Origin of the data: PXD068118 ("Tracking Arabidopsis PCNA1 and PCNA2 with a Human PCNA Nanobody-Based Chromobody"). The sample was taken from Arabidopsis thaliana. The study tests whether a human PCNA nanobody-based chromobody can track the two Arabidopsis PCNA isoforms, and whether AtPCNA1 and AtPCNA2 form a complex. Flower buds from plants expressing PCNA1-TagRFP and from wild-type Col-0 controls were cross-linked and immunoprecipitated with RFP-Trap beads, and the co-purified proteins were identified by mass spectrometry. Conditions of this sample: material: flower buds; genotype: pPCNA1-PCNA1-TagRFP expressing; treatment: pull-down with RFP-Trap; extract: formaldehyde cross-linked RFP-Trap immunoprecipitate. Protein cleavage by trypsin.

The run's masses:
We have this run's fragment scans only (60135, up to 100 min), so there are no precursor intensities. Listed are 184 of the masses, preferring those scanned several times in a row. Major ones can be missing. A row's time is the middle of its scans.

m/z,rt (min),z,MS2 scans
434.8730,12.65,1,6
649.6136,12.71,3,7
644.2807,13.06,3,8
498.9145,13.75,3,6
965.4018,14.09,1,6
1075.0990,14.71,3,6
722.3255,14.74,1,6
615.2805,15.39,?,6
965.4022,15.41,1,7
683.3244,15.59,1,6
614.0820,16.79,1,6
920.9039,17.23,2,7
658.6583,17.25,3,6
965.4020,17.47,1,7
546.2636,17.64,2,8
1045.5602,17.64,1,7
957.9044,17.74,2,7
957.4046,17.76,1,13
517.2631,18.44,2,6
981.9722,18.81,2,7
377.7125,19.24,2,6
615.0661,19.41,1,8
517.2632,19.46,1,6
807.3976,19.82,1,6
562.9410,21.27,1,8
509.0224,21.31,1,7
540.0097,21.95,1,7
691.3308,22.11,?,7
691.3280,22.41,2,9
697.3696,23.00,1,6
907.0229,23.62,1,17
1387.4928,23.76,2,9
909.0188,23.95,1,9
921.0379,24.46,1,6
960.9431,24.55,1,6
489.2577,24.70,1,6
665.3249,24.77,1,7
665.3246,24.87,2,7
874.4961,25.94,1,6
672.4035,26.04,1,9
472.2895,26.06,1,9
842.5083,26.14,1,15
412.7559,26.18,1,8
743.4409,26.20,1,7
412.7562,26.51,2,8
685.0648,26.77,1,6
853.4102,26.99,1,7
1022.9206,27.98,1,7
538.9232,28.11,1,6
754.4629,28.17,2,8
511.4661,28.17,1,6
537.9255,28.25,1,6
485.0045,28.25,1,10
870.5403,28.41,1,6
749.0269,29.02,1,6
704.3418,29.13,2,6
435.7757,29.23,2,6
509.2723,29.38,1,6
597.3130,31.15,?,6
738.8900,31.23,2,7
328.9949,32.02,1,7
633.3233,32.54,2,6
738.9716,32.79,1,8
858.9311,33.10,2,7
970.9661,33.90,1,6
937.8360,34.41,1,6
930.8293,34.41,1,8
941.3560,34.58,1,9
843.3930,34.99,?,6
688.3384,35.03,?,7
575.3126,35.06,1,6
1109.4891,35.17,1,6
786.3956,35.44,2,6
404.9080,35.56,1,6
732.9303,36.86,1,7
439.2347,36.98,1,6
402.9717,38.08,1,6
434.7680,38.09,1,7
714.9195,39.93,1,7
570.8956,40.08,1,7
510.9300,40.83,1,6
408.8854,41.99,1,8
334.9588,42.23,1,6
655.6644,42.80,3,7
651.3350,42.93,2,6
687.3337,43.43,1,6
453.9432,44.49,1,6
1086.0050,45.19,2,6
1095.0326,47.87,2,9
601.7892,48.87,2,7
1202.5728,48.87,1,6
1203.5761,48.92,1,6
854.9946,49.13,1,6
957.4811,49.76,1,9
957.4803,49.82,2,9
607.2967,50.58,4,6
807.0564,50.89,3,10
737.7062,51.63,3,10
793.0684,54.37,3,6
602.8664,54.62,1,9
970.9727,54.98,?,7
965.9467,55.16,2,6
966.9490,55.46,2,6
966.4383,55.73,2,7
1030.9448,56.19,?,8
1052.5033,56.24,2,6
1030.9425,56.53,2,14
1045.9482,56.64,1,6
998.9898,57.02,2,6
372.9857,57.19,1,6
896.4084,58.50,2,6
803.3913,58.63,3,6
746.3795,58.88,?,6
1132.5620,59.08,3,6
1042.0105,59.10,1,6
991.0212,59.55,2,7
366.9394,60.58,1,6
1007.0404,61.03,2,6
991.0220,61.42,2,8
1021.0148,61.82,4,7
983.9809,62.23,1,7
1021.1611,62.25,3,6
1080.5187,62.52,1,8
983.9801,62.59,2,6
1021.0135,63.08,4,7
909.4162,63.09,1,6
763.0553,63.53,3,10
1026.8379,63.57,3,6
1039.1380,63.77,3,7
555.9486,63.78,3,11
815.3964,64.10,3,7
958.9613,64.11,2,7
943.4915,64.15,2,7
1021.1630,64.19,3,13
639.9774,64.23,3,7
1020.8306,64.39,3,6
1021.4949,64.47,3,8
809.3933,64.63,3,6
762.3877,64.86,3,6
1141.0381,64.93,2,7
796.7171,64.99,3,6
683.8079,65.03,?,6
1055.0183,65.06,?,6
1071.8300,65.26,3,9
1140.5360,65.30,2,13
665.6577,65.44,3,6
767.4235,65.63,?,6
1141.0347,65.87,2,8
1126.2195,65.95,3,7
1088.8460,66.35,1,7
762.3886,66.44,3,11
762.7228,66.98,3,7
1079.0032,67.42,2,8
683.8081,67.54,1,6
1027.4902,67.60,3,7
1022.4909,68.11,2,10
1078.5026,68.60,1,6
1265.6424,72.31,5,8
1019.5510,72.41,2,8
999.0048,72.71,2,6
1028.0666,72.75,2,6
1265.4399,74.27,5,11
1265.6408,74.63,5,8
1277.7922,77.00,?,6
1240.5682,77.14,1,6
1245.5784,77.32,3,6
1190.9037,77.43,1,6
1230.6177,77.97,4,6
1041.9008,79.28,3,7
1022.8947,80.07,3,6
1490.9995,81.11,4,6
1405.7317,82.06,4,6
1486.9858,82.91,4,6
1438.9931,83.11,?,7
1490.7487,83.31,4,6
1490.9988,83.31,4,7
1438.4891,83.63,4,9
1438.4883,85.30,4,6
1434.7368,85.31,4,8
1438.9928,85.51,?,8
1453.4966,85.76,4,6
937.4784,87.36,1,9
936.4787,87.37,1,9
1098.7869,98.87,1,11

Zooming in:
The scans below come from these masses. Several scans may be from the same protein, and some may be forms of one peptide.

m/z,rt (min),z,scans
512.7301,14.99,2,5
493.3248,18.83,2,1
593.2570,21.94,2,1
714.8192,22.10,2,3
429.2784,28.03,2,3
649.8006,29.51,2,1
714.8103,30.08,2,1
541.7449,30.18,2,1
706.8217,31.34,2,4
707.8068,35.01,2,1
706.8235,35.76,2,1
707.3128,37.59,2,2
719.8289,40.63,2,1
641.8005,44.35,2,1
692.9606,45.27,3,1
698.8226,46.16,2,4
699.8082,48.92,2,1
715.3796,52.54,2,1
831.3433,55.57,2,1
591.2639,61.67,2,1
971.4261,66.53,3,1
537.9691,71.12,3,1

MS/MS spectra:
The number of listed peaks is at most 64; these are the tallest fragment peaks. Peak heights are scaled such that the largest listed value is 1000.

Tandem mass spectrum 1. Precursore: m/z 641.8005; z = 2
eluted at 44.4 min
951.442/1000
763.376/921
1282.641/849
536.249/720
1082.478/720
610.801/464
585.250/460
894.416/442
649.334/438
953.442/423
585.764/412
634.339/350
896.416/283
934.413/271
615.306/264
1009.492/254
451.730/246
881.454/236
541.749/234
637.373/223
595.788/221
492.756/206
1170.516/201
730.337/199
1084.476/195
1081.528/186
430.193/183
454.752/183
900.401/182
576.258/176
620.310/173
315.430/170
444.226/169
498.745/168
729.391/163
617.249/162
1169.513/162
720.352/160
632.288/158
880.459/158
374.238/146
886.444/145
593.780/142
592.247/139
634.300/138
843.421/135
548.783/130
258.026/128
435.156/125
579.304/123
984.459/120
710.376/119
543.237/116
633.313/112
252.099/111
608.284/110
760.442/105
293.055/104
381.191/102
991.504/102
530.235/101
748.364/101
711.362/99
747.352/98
Sequence: LSMGMNLGNMSK
P(correct): 99%
Assignments: y9 at 951.442 | y7 at 763.376 | y5 at 536.249 | y10 at 1082.478 | y8 at 894.416 | y6 at 649.334 | y9-NH3 at 934.413 | y11 M+1 at 1170.516 | b9-H2O at 900.401 | y11-H2O++ at 576.258 | y11 at 1169.513 | b7 at 747.352

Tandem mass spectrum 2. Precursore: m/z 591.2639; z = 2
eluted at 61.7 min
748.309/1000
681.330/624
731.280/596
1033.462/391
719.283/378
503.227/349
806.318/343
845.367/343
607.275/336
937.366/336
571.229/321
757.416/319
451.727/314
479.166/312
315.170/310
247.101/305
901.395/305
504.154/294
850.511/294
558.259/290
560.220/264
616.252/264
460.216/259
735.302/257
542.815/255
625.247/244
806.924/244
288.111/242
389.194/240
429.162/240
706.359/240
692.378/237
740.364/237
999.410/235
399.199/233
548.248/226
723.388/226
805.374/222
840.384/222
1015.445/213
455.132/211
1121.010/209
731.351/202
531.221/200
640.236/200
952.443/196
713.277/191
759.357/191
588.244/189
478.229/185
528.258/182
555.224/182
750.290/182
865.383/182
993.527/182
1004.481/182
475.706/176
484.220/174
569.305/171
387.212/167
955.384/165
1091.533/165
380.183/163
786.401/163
Sequence: NLSMGMNLGNM
P(correct): 55%
Assignments: b7 at 748.309 | b7-NH3 at 731.280 | y7-NH3 at 719.283 | b5 at 503.227 | y9-NH3 at 937.366 | b3 at 315.170 | b9-NH3 at 901.395 | b6-H2O at 616.252 | int(NLGN) at 399.199 | y5 at 548.248 | b10-NH3 at 1015.445 | y5-NH3 at 531.221

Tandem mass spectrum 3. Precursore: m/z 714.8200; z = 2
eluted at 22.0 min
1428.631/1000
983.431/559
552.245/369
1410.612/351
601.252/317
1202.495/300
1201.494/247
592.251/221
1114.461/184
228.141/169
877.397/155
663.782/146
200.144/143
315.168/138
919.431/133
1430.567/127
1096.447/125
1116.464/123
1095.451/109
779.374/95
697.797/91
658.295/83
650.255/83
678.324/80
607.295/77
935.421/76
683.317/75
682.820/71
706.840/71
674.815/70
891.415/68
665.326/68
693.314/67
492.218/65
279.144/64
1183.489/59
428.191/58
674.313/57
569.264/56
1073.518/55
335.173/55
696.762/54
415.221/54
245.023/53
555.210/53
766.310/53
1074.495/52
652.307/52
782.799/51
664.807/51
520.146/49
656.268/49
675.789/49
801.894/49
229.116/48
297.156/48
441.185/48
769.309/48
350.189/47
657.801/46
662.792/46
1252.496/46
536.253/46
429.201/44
Sequence: NLSMGM(+15.99)NLGNM(+15.99)SK
P(correct): 99%
Assignments: prec at 1428.631 | y9 at 983.431 | y5 at 552.245 | y11++ at 601.252 | y11 M+1 at 1202.495 | y11 at 1201.494 | y11-H2O++ at 592.251 | y10 at 1114.461 | b8 at 877.397 | b3 at 315.168 | y9-CH4SO at 919.431 | y10-H2O at 1096.447 | y7 at 779.374 | b6 at 650.255 | prec-CH4SO++ M+1 at 683.317 | prec-CH4SO++ at 682.820 | y6 at 665.326 | y9++ at 492.218 | y11-H2O at 1183.489 | b4-H2O at 428.191 | b3-H2O at 297.156 | y12++ at 657.801

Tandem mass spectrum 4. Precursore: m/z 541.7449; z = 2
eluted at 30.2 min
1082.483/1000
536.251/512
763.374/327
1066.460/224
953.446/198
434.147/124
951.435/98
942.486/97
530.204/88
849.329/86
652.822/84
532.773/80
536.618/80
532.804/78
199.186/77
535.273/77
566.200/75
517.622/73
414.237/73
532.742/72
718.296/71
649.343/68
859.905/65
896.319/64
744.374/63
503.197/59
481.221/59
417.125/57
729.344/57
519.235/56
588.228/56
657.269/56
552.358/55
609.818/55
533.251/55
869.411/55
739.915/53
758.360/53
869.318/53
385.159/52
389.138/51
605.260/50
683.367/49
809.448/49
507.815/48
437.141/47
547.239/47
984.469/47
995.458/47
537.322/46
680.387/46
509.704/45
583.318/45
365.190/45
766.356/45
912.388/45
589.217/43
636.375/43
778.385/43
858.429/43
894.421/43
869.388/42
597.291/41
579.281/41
Relative to scan 1, the neutral mass is about 200.11 Da lighter. Shared peaks include that scan's y5, y6, y7, y8 and y9. Shifted by that mass: that scan's b7 to 547.239 (b5 here).
Sequence: MGMNLGNMSK
P(correct): 99%
Assignments: prec at 1082.483 | y5 at 536.251 | y7 at 763.374 | b4 at 434.147 | y9 at 951.435 | b5-NH3 at 530.204 | b8 at 849.329 | prec-H2O++ at 532.742 | b7 at 718.296 | y6 at 649.343 | b4-NH3 at 417.125 | b5 at 547.239 | y3 at 365.190 | y8 at 894.421

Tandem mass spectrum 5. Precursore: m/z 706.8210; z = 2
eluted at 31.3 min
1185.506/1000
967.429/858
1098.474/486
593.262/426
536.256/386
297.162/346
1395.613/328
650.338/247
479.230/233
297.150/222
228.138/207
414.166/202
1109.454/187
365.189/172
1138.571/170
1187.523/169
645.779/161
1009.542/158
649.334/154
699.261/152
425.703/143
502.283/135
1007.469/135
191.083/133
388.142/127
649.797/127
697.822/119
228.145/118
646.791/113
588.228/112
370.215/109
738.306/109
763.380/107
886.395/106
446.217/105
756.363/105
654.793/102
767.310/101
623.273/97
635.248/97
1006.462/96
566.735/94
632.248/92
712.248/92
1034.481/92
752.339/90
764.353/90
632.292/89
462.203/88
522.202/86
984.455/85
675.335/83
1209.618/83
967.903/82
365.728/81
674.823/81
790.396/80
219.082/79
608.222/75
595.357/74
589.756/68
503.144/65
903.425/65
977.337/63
Compared with scan 3, this peptide measures about 16.00 Da lighter. Moved by the same mass: scan 3's y5 to 536.256, y6 to 649.334, y7 to 763.380, y9 to 967.429, y10 to 1098.474.
Sequence: NLSMGM(+15.99)NLGNMSK
P(correct): 98%
Assignments: y11 at 1185.506 | y9 at 967.429 | y10 at 1098.474 | y11++ at 593.262 | y5 at 536.256 | y4 at 479.230 | b3-H2O at 297.150 | b2 at 228.138 | y3 at 365.189 | y6 at 649.334 | y12++ at 649.797 | prec-H2O++ at 697.822 | y7 at 763.380 | b6-H2O at 632.248 | y10-CH4SO at 1034.481 | y4-NH3 at 462.203 | b10-CH4SO at 984.455 | prec-CH4SO++ at 674.823 | int(SM) at 219.082

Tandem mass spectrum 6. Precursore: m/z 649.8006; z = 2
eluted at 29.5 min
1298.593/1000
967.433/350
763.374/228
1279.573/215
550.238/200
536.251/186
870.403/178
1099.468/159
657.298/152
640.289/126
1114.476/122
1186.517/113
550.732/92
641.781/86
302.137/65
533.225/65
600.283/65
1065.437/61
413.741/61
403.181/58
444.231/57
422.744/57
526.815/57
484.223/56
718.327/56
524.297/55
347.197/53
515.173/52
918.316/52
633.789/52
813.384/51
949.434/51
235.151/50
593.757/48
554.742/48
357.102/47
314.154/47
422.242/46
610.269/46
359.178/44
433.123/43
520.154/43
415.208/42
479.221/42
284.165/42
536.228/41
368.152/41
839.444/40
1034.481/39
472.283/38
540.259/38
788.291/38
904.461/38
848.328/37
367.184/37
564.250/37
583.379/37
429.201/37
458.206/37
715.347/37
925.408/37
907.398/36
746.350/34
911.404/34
Against scan 1, this peptide measures about 16.00 Da heavier. Recurring here: scan 1's y5 and y7. Shifted by that mass: that scan's y9 to 967.433.
Sequence: LSMGM(+15.99)NLGNMSK
P(correct): 70%
Assignments: prec at 1298.593 | y9 at 967.433 | y7 at 763.374 | y5 at 536.251 | b10 at 1065.437 | y9++ at 484.223 | y9-H2O at 949.434 | b3-H2O at 314.154 | y4 at 479.221 | b5 at 536.228 | y10-CH4SO at 1034.481 | y7-NH3 at 746.350

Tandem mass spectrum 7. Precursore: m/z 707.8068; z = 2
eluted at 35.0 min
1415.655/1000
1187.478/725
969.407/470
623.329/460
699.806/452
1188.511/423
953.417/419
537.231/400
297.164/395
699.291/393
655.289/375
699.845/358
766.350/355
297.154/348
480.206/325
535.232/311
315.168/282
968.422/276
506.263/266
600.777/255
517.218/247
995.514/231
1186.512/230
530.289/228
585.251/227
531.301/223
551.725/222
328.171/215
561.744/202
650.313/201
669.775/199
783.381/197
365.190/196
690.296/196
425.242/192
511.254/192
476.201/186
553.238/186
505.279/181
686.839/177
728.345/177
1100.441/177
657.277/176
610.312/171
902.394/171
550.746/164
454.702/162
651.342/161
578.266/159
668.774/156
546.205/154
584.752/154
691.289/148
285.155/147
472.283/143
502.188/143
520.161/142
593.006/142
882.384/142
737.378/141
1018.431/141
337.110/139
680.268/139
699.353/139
Against scan 5, this peptide measures about 1.97 Da heavier. The peaks in common include scan 5's y3. Moved by the same mass: that scan's y9 to 969.407, y10 to 1100.441, y11 to 1187.478.
Sequence: NLSMGM(+15.99)N(+0.98)LGN(+0.98)MSK
P(correct): 85%
Close rivals: NLSM(+15.99)GMN(+0.98)LGN(+0.98)MSK (prob. 10%)
Same sequence; the site is what is uncertain.
Assignments (best match): y11 at 1187.478 | y9 at 969.407 | y5 at 537.231 | prec-NH3++ at 699.291 | b3-H2O at 297.154 | y4 at 480.206 | b3 at 315.168 | y6 at 650.313 | y3 at 365.190 | y9-H2O++ at 476.201 | y10 at 1100.441

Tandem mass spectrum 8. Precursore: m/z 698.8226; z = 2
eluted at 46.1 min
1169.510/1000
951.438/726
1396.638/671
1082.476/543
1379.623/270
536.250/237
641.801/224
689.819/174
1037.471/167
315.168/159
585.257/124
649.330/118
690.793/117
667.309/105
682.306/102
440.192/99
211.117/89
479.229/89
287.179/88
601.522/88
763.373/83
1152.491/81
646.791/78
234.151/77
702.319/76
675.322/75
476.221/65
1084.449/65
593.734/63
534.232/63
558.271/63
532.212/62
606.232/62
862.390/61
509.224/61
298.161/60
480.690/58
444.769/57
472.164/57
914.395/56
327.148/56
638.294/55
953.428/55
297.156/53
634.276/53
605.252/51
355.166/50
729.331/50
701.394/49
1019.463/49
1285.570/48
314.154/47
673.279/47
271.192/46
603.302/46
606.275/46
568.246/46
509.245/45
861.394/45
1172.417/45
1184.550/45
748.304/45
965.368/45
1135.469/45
Against scan 5, the neutral mass is about 16.00 Da lighter. Shared peaks include scan 5's y4, y5, y6 and y7. Moved by the same mass, divided by the ion's charge: that scan's y9 to 951.438, y10 to 1082.476, y11 to 1169.510, y11++ to 585.257, y12++ to 641.801.
Sequence: NLSMGMNLGNMSK
P(correct): 99%
Assignments: y11 at 1169.510 | y9 at 951.438 | prec at 1396.638 | y10 at 1082.476 | y5 at 536.250 | y12++ at 641.801 | prec-H2O++ at 689.819 | b3 at 315.168 | y11++ at 585.257 | y6 at 649.330 | y4 at 479.229 | y7 at 763.373 | y11-NH3 at 1152.491 | y9++ at 476.221 | b3-H2O at 297.156 | b6 at 634.276 | a6 at 606.275 | b8 at 861.394 | b7 at 748.304

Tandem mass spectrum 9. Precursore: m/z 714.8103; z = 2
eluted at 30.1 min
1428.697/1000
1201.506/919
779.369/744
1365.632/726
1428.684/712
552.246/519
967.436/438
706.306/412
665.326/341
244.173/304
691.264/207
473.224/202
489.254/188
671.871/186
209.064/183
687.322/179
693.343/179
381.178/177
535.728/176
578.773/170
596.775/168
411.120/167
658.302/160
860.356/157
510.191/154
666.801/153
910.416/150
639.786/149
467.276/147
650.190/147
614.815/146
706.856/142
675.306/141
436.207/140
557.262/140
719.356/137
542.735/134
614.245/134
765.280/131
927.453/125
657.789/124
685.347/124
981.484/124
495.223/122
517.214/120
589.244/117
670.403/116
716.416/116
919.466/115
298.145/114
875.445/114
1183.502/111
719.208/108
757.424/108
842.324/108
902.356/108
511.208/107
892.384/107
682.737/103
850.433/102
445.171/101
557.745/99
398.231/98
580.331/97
The same precursor as scan 3, but 8 min later. A modification may sit on another residue here, which would move the fragments between the two sites. Shared peaks include scan 3's y5, y6, y7, y11 and y12++.
Sequence: NLSM(+15.99)GMNLGNM(+15.99)SK
P(correct): 90%
Assignments: y11 at 1201.506 | y7 at 779.369 | y5 at 552.246 | y9 at 967.436 | prec-NH3++ at 706.306 | y6 at 665.326 | y3 at 381.178 | b8-NH3 at 860.356 | y8 at 910.416 | y12++ at 657.789 | y4 at 495.223 | b3-NH3 at 298.145 | y11-H2O at 1183.502 | y8-H2O at 892.384 | b4-NH3 at 445.171 | y10++ at 557.745

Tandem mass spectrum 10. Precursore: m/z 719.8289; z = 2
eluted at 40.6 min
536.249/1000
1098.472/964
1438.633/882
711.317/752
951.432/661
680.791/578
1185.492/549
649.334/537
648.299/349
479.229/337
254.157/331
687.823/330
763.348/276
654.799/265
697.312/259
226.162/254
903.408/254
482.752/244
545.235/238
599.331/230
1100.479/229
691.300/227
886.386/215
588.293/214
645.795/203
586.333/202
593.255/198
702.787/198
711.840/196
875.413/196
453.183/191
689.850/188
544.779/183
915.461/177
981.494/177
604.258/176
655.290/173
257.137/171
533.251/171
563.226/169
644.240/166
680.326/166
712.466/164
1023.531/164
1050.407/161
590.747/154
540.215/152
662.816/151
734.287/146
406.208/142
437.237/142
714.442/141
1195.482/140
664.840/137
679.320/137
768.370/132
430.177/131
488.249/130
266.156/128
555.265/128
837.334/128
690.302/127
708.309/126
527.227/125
Relative to scan 5, this peptide measures about 26.02 Da heavier. The peaks in common include scan 5's y4, y5, y6, y10, y11 and y11++.
Sequence: (+26.02)-NLSM(+15.99)GMNLGNMSK
P(correct): 80%
Assignments: y5 at 536.249 | y10 at 1098.472 | prec-NH3++ at 711.317 | y9 at 951.432 | y11 at 1185.492 | y6 at 649.334 | y4 at 479.229 | prec-CH4SO++ at 687.823 | b8 at 903.408 | b5 at 545.235 | b8-NH3 at 886.386 | y11++ at 593.255 | a8 at 875.413 | b5-H2O at 527.227

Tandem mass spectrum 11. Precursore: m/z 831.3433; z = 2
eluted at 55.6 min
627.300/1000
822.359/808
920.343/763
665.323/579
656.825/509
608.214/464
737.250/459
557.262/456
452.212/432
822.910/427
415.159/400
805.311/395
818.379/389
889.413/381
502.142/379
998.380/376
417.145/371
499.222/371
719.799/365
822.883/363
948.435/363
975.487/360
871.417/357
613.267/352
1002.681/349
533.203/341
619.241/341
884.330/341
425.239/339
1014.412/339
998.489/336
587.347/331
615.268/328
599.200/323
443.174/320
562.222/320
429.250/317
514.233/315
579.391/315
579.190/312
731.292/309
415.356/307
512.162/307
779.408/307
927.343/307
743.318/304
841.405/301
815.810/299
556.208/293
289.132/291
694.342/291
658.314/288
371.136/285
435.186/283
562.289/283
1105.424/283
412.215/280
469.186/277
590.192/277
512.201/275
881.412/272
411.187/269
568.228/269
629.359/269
Sequence: DLVNDANFDC(+57.02)SSTGF
P(correct): 60%
Assignments: y8 at 920.343 | b5 at 557.262 | b8 at 889.413 | y10 at 1105.424 | y4 at 411.187

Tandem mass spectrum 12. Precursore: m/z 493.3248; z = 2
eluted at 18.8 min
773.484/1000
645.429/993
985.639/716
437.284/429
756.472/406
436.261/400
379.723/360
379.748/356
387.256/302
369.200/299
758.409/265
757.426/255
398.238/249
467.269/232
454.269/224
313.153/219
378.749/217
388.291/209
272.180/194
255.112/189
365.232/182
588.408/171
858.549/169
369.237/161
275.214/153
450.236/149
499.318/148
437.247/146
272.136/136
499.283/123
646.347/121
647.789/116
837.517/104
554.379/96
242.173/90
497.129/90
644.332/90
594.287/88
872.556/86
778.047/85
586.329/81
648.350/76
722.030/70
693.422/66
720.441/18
Sequence: LVQGSLLKK
P(correct): 98%
Assignments: y7 at 773.484 | y6 at 645.429 | prec at 985.639 | b4 at 398.238 | y3 at 388.291 | y5 at 588.408 | y8 at 872.556 | b7-H2O at 693.422

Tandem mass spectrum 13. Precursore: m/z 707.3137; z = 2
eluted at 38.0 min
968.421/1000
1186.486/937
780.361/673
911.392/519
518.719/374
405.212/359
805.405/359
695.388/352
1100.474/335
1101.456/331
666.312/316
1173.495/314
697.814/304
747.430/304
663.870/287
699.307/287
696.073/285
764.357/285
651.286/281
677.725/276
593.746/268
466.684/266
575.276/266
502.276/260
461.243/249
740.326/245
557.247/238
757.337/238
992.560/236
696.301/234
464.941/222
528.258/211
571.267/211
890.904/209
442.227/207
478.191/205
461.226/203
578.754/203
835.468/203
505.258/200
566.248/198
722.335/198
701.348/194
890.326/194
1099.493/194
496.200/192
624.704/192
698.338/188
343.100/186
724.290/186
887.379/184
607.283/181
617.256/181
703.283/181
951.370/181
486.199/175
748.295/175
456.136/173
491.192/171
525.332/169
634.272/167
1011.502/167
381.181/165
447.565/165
Compared with scan 5, this peptide measures about 0.99 Da heavier. Shifted by that mass, divided by the ion's charge: that scan's y9 to 968.421, y11 to 1186.486, y11++ to 593.746.
Sequence: NLSMGMNLGN(+0.98)M(+15.99)SK
P(correct): 95%
Assignments: y9 at 968.421 | y11 at 1186.486 | y7 at 780.361 | y8 at 911.392 | y6 at 666.312 | y11++ at 593.746 | y4-H2O at 478.191 | y4 at 496.200 | b5-NH3 at 486.199 | b6 at 634.272 | y3 at 381.181

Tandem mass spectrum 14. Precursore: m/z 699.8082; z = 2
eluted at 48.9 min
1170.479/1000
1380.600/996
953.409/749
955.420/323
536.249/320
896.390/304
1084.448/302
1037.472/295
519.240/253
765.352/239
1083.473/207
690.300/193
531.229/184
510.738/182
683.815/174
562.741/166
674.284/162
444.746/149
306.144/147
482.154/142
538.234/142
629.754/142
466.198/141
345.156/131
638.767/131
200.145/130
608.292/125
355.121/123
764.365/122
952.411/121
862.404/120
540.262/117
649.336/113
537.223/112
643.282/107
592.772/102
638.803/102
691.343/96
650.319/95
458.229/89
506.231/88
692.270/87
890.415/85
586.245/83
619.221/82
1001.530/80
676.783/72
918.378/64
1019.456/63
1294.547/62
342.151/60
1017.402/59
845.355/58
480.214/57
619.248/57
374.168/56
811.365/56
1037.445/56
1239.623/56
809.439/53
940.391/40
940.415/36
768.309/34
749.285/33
Relative to scan 8, this peptide measures about 1.97 Da heavier. Shifted by that mass, divided by the ion's charge: scan 8's y7 to 765.352, y9 to 953.409, y10 to 1084.448, y11++ to 586.245.
Sequence: NLSMGMN(+0.98)LGN(+0.98)MSK
P(correct): 95%
Assignments: y9 at 953.409 | y8 at 896.390 | y10 at 1084.448 | y7 at 765.352 | y6 at 650.319 | y11++ at 586.245 | b10-NH3 at 1017.402 | b8-NH3 at 845.355 | y4 at 480.214 | y7-H2O++ at 374.168

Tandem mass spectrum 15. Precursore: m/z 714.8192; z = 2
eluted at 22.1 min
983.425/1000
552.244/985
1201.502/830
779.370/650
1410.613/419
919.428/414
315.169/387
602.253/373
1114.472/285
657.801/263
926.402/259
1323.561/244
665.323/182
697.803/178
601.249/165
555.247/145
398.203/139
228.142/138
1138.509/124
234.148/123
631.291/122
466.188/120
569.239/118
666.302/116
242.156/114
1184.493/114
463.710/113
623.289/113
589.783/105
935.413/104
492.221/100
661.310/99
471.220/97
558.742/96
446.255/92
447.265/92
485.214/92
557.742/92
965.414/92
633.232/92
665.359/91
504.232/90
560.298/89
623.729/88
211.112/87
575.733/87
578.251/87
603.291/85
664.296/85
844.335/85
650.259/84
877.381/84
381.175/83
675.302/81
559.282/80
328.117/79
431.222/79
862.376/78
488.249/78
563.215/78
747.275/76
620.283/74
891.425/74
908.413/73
The same precursor as scan 3 and at about the same time. Recurring here: that scan's y6, y7, y9, y9++, y10, y11, y11++ and y12++.
Sequence: NLSMGM(+15.99)NLGNM(+15.99)SK
P(correct): 99%
Assignments: y9 at 983.425 | y5 at 552.244 | y11 at 1201.502 | y7 at 779.370 | y9-CH4SO at 919.428 | b3 at 315.169 | y10 at 1114.472 | y12++ at 657.801 | y8 at 926.402 | y6 at 665.323 | y11++ at 601.249 | y2 at 234.148 | y11-NH3 at 1184.493 | y8++ at 463.710 | y9++ at 492.221 | b5-H2O at 485.214 | y10++ at 557.742 | y9-H2O at 965.414 | b6-NH3 at 633.232 | b6 at 650.259 | b8 at 877.381 | y3 at 381.175 | y4-CH4SO at 431.222 | y5-CH4SO at 488.249 | b7-NH3 at 747.275 | y8-H2O at 908.413

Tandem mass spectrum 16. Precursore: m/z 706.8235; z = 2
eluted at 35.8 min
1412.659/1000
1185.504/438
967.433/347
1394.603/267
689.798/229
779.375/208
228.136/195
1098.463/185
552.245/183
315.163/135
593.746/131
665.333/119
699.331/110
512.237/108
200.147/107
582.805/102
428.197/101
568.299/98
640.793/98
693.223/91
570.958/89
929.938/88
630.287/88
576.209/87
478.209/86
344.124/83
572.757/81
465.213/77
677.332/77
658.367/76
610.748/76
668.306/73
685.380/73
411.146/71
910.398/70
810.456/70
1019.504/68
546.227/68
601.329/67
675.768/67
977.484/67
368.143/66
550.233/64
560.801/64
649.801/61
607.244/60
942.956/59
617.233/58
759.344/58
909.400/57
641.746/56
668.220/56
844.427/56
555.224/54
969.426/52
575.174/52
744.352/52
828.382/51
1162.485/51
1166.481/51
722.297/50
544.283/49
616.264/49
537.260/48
Same precursor as scan 5, but 4 min later. A modification may sit on another residue here, which would move the fragments between the two sites. Recurring here: that scan's b2, y9, y10, y11 and y12++.
Sequence: NLSMGMNLGNM(+15.99)SK
P(correct): 99%
Assignments: y11 at 1185.504 | y9 at 967.433 | y7 at 779.375 | b2 at 228.136 | y10 at 1098.463 | y5 at 552.245 | b3 at 315.163 | y6 at 665.333 | b4-H2O at 428.197 | y12-H2O++ at 640.793 | y8 at 910.398 | y6-CH4SO at 601.329 | y12++ at 649.801 | b6-NH3 at 617.233 | b11-NH3 at 1162.485 | b6-H2O at 616.264

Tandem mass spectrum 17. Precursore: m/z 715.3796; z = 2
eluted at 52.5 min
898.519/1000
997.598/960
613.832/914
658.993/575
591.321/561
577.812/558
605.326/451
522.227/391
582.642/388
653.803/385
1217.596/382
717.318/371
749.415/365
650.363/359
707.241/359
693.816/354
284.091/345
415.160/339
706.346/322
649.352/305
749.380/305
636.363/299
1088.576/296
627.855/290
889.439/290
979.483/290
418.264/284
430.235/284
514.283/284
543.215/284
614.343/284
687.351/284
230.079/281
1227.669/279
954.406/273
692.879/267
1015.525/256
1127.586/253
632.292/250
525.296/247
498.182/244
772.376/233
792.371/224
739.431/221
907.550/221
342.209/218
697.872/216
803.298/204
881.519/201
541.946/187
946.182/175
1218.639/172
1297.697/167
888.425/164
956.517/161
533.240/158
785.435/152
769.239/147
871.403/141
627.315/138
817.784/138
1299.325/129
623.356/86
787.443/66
Sequence: VLESIKDLVNDAN
P(correct): 99%
Assignments: b8 at 898.519 | b9 at 997.598 | b11++ at 613.832 | b11-NH3++ at 605.326 | y11 at 1217.596 | y4-H2O at 415.160 | b12++ at 649.352 | y10 at 1088.576 | b3 at 342.209 | b12 at 1297.697 | y8 at 888.425 | b7 at 785.435 | y8-NH3 at 871.403 | y6-H2O at 627.315

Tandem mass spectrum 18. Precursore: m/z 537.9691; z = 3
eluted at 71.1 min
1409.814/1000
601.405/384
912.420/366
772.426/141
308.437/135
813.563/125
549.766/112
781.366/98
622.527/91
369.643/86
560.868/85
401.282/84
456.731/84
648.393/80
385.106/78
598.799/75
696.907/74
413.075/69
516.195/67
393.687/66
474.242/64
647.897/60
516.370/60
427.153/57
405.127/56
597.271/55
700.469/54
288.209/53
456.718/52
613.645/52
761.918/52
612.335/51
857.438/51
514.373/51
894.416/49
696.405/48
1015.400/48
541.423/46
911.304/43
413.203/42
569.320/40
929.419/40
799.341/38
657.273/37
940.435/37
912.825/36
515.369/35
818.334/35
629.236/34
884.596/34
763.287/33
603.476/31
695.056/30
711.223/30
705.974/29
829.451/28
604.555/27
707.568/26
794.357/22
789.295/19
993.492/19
Sequence: AMDSSHVALVSLLLR
P(correct): 99%
Assignments: y13 at 1409.814 | y5 at 601.405 | b9 at 912.420 | y7 at 813.563 | b11++ at 549.766 | y10++ at 560.868 | y3 at 401.282 | y12++ M+1 at 648.393 | y13-H2O++ M+1 at 696.907 | y12++ at 647.897 | y6 at 700.469 | b9++ at 456.718 | y14-H2O++ at 761.918 | y4 at 514.373 | b9-H2O at 894.416 | y13-H2O++ at 696.405 | b8 at 799.341 | b6 at 629.236 | y8 at 884.596 | b10-H2O at 993.492

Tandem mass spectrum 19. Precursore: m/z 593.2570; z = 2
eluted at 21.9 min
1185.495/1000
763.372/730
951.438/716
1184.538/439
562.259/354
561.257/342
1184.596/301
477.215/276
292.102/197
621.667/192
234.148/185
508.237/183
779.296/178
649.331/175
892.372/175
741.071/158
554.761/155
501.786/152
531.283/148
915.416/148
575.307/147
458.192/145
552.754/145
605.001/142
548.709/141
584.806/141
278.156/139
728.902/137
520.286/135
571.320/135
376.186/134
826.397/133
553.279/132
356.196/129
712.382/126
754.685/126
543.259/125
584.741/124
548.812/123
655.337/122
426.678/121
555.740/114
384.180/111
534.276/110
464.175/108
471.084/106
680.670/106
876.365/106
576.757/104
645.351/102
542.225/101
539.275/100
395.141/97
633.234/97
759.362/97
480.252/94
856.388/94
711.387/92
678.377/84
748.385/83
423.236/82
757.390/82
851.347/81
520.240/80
Relative to scan 1, the neutral mass is about 97.09 Da lighter. The peaks in common include scan 1's y6, y7 and y9.
Sequence: SM(+15.99)GMNLGNMSK
P(correct): 99%
Assignments: y7 at 763.372 | y9 at 951.438 | prec-CH4SO++ at 561.257 | b3 at 292.102 | y2 at 234.148 | y6 at 649.331 | prec-NH3++ at 584.741 | b6-NH3 at 633.234

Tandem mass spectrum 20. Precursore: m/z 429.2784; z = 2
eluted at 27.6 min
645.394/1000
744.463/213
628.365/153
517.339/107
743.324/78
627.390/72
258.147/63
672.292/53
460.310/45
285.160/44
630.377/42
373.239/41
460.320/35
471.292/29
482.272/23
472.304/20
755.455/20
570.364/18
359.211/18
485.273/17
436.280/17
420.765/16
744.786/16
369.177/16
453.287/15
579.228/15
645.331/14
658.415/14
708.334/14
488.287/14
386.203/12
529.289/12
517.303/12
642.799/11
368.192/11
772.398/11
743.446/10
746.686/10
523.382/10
Compared with scan 12, the neutral mass is about 128.09 Da lighter. Moved by the same mass: that scan's y5 to 460.310 (y4 here), y6 to 517.339 (y5 here), y7 to 645.394 (y6 here), y8 to 744.463 (y7 here).
Sequence: LVQGSLLK
P(correct): 99%
Assignments: y6 at 645.394 | y7 at 744.463 | y6-NH3 at 628.365 | y5 at 517.339 | y6-H2O at 627.390 | int(GSL) at 258.147 | y4 at 460.310 | b5 at 485.273 | prec-NH3++ at 420.765 | int(QGSL) at 386.203

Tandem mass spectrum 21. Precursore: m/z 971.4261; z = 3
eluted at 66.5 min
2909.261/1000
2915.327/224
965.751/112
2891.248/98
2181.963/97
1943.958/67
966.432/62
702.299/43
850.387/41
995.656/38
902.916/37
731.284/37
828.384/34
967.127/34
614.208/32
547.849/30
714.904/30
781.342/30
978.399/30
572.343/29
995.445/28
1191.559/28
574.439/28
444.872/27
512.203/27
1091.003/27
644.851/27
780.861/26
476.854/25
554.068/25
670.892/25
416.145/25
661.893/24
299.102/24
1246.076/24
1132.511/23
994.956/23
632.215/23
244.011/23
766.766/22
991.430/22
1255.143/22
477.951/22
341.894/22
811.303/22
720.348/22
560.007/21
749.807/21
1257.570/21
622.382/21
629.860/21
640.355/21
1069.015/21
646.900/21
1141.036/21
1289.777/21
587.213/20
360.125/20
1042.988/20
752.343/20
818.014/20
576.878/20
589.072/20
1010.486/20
Sequence: ADDGGDTVTFMFESPTQ(+0.98)DKIADFEM(+15.99)K
P(correct): 40%
Assignments: prec-NH3+++ at 965.751 | y18 at 2181.963 | b8 at 731.284 | y14++ at 828.384 | b7-H2O at 614.208 | y20++ at 1191.559 | b5 at 416.145 | y19-NH3++ at 1132.511 | b7 at 632.215 | y12++ at 720.348 | y19++ at 1141.036

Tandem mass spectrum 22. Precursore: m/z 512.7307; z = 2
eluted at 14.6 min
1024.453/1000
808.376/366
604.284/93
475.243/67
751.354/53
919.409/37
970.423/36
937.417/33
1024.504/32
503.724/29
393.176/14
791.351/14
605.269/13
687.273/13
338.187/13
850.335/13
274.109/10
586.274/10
Sequence: SEGFEHYR
P(correct): 99%
Assignments: prec at 1024.453 | y6 at 808.376 | y4 at 604.284 | y3 at 475.243 | y5 at 751.354 | y7-H2O at 919.409 | y7 at 937.417 | prec-H2O++ at 503.724 | y6-NH3 at 791.351 | b6 at 687.273 | y2 at 338.187 | b7 at 850.335 | y4-H2O at 586.274

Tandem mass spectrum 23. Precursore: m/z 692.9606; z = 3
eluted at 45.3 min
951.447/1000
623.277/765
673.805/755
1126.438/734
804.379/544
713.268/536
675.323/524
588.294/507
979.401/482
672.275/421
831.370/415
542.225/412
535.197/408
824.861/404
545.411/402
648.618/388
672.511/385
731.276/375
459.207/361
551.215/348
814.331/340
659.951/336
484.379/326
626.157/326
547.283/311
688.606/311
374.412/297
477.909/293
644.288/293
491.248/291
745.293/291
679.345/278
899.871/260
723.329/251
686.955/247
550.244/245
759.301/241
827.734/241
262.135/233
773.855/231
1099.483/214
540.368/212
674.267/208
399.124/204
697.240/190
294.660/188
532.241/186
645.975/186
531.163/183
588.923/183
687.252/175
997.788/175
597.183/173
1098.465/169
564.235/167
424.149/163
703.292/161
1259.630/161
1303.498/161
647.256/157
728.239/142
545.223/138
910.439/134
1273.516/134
Sequence: ADDGGDTVTFM(+15.99)FESPTQDK
P(correct): 99%
Assignments: y8 at 951.447 | y10++ at 623.277 | y11++ at 673.805 | b11 at 1126.438 | y7 at 804.379 | b8-H2O at 713.268 | y6 at 675.323 | y5 at 588.294 | b10 at 979.401 | y14++ at 831.370 | b8 at 731.276 | b9-H2O at 814.331 | y4 at 491.248 | y12++ at 723.329 | prec-H2O+++ at 686.955 | y2 at 262.135 | y13++ at 773.855 | b6 at 531.163 | y9 at 1098.465 | a8 at 703.292 | b12 at 1273.516

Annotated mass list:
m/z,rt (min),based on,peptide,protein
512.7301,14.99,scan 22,SEGFEHYR,PCNA (or a close relative)
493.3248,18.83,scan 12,LVQGSLLKK,PCNA (or a close relative)
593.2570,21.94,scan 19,SM(+15.99)GMNLGNMSK,PCNA (or a close relative)
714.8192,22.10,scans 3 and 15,NLSMGM(+15.99)NLGNM(+15.99)SK,PCNA (or a close relative)
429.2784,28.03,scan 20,LVQGSLLK,PCNA (or a close relative)
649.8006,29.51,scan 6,LSMGM(+15.99)NLGNMSK (uncertain),"PCNA (or a close relative), if the peptide is right"
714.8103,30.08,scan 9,NLSM(+15.99)GMNLGNM(+15.99)SK,PCNA (or a close relative)
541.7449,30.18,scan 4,MGMNLGNMSK,PCNA (or a close relative)
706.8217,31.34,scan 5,NLSMGM(+15.99)NLGNMSK,PCNA (or a close relative)
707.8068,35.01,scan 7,NLSMGM(+15.99)N(+0.98)LGN(+0.98)MSK (site uncertain),PCNA (or a close relative)
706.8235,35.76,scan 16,NLSMGMNLGNM(+15.99)SK,PCNA (or a close relative)
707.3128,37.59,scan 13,NLSMGMNLGN(+0.98)M(+15.99)SK,PCNA (or a close relative)
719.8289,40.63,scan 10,(+26.02)-NLSM(+15.99)GMNLGNMSK (uncertain),"PCNA (or a close relative), if the peptide is right"
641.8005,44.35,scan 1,LSMGMNLGNMSK,PCNA (or a close relative)
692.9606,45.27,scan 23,ADDGGDTVTFM(+15.99)FESPTQDK,PCNA
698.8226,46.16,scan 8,NLSMGMNLGNMSK,PCNA (or a close relative)
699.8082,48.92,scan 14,NLSMGMN(+0.98)LGN(+0.98)MSK,PCNA (or a close relative)
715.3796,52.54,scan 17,VLESIKDLVNDAN,PCNA
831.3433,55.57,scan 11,DLVNDANFDC(+57.02)SSTGF (uncertain),"PCNA, if the peptide is right"
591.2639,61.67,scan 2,NLSMGMNLGNM (uncertain),"PCNA (or a close relative), if the peptide is right"
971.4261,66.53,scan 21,ADDGGDTVTFMFESPTQ(+0.98)DKIADFEM(+15.99)K (only a guess),"PCNA, if the peptide is right"
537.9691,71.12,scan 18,AMDSSHVALVSLLLR,PCNA (or a close relative)

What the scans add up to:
- Scans 1, 3, 4, 5, 7, 8, 9, 12, 13, 14, 15, 16, 17, 18, 19, 20, 22 and 23: 10 peptides of Proliferating cellular nuclear antigen 1 (PCNA, Q9M7Q7). These scans cover residues 6-27, 39-61, 65-77 and 92-110 of its 263 residues. 8 of the peptides could also come from a close relative. Scans 2, 6, 10, 11 and 21 may belong here too.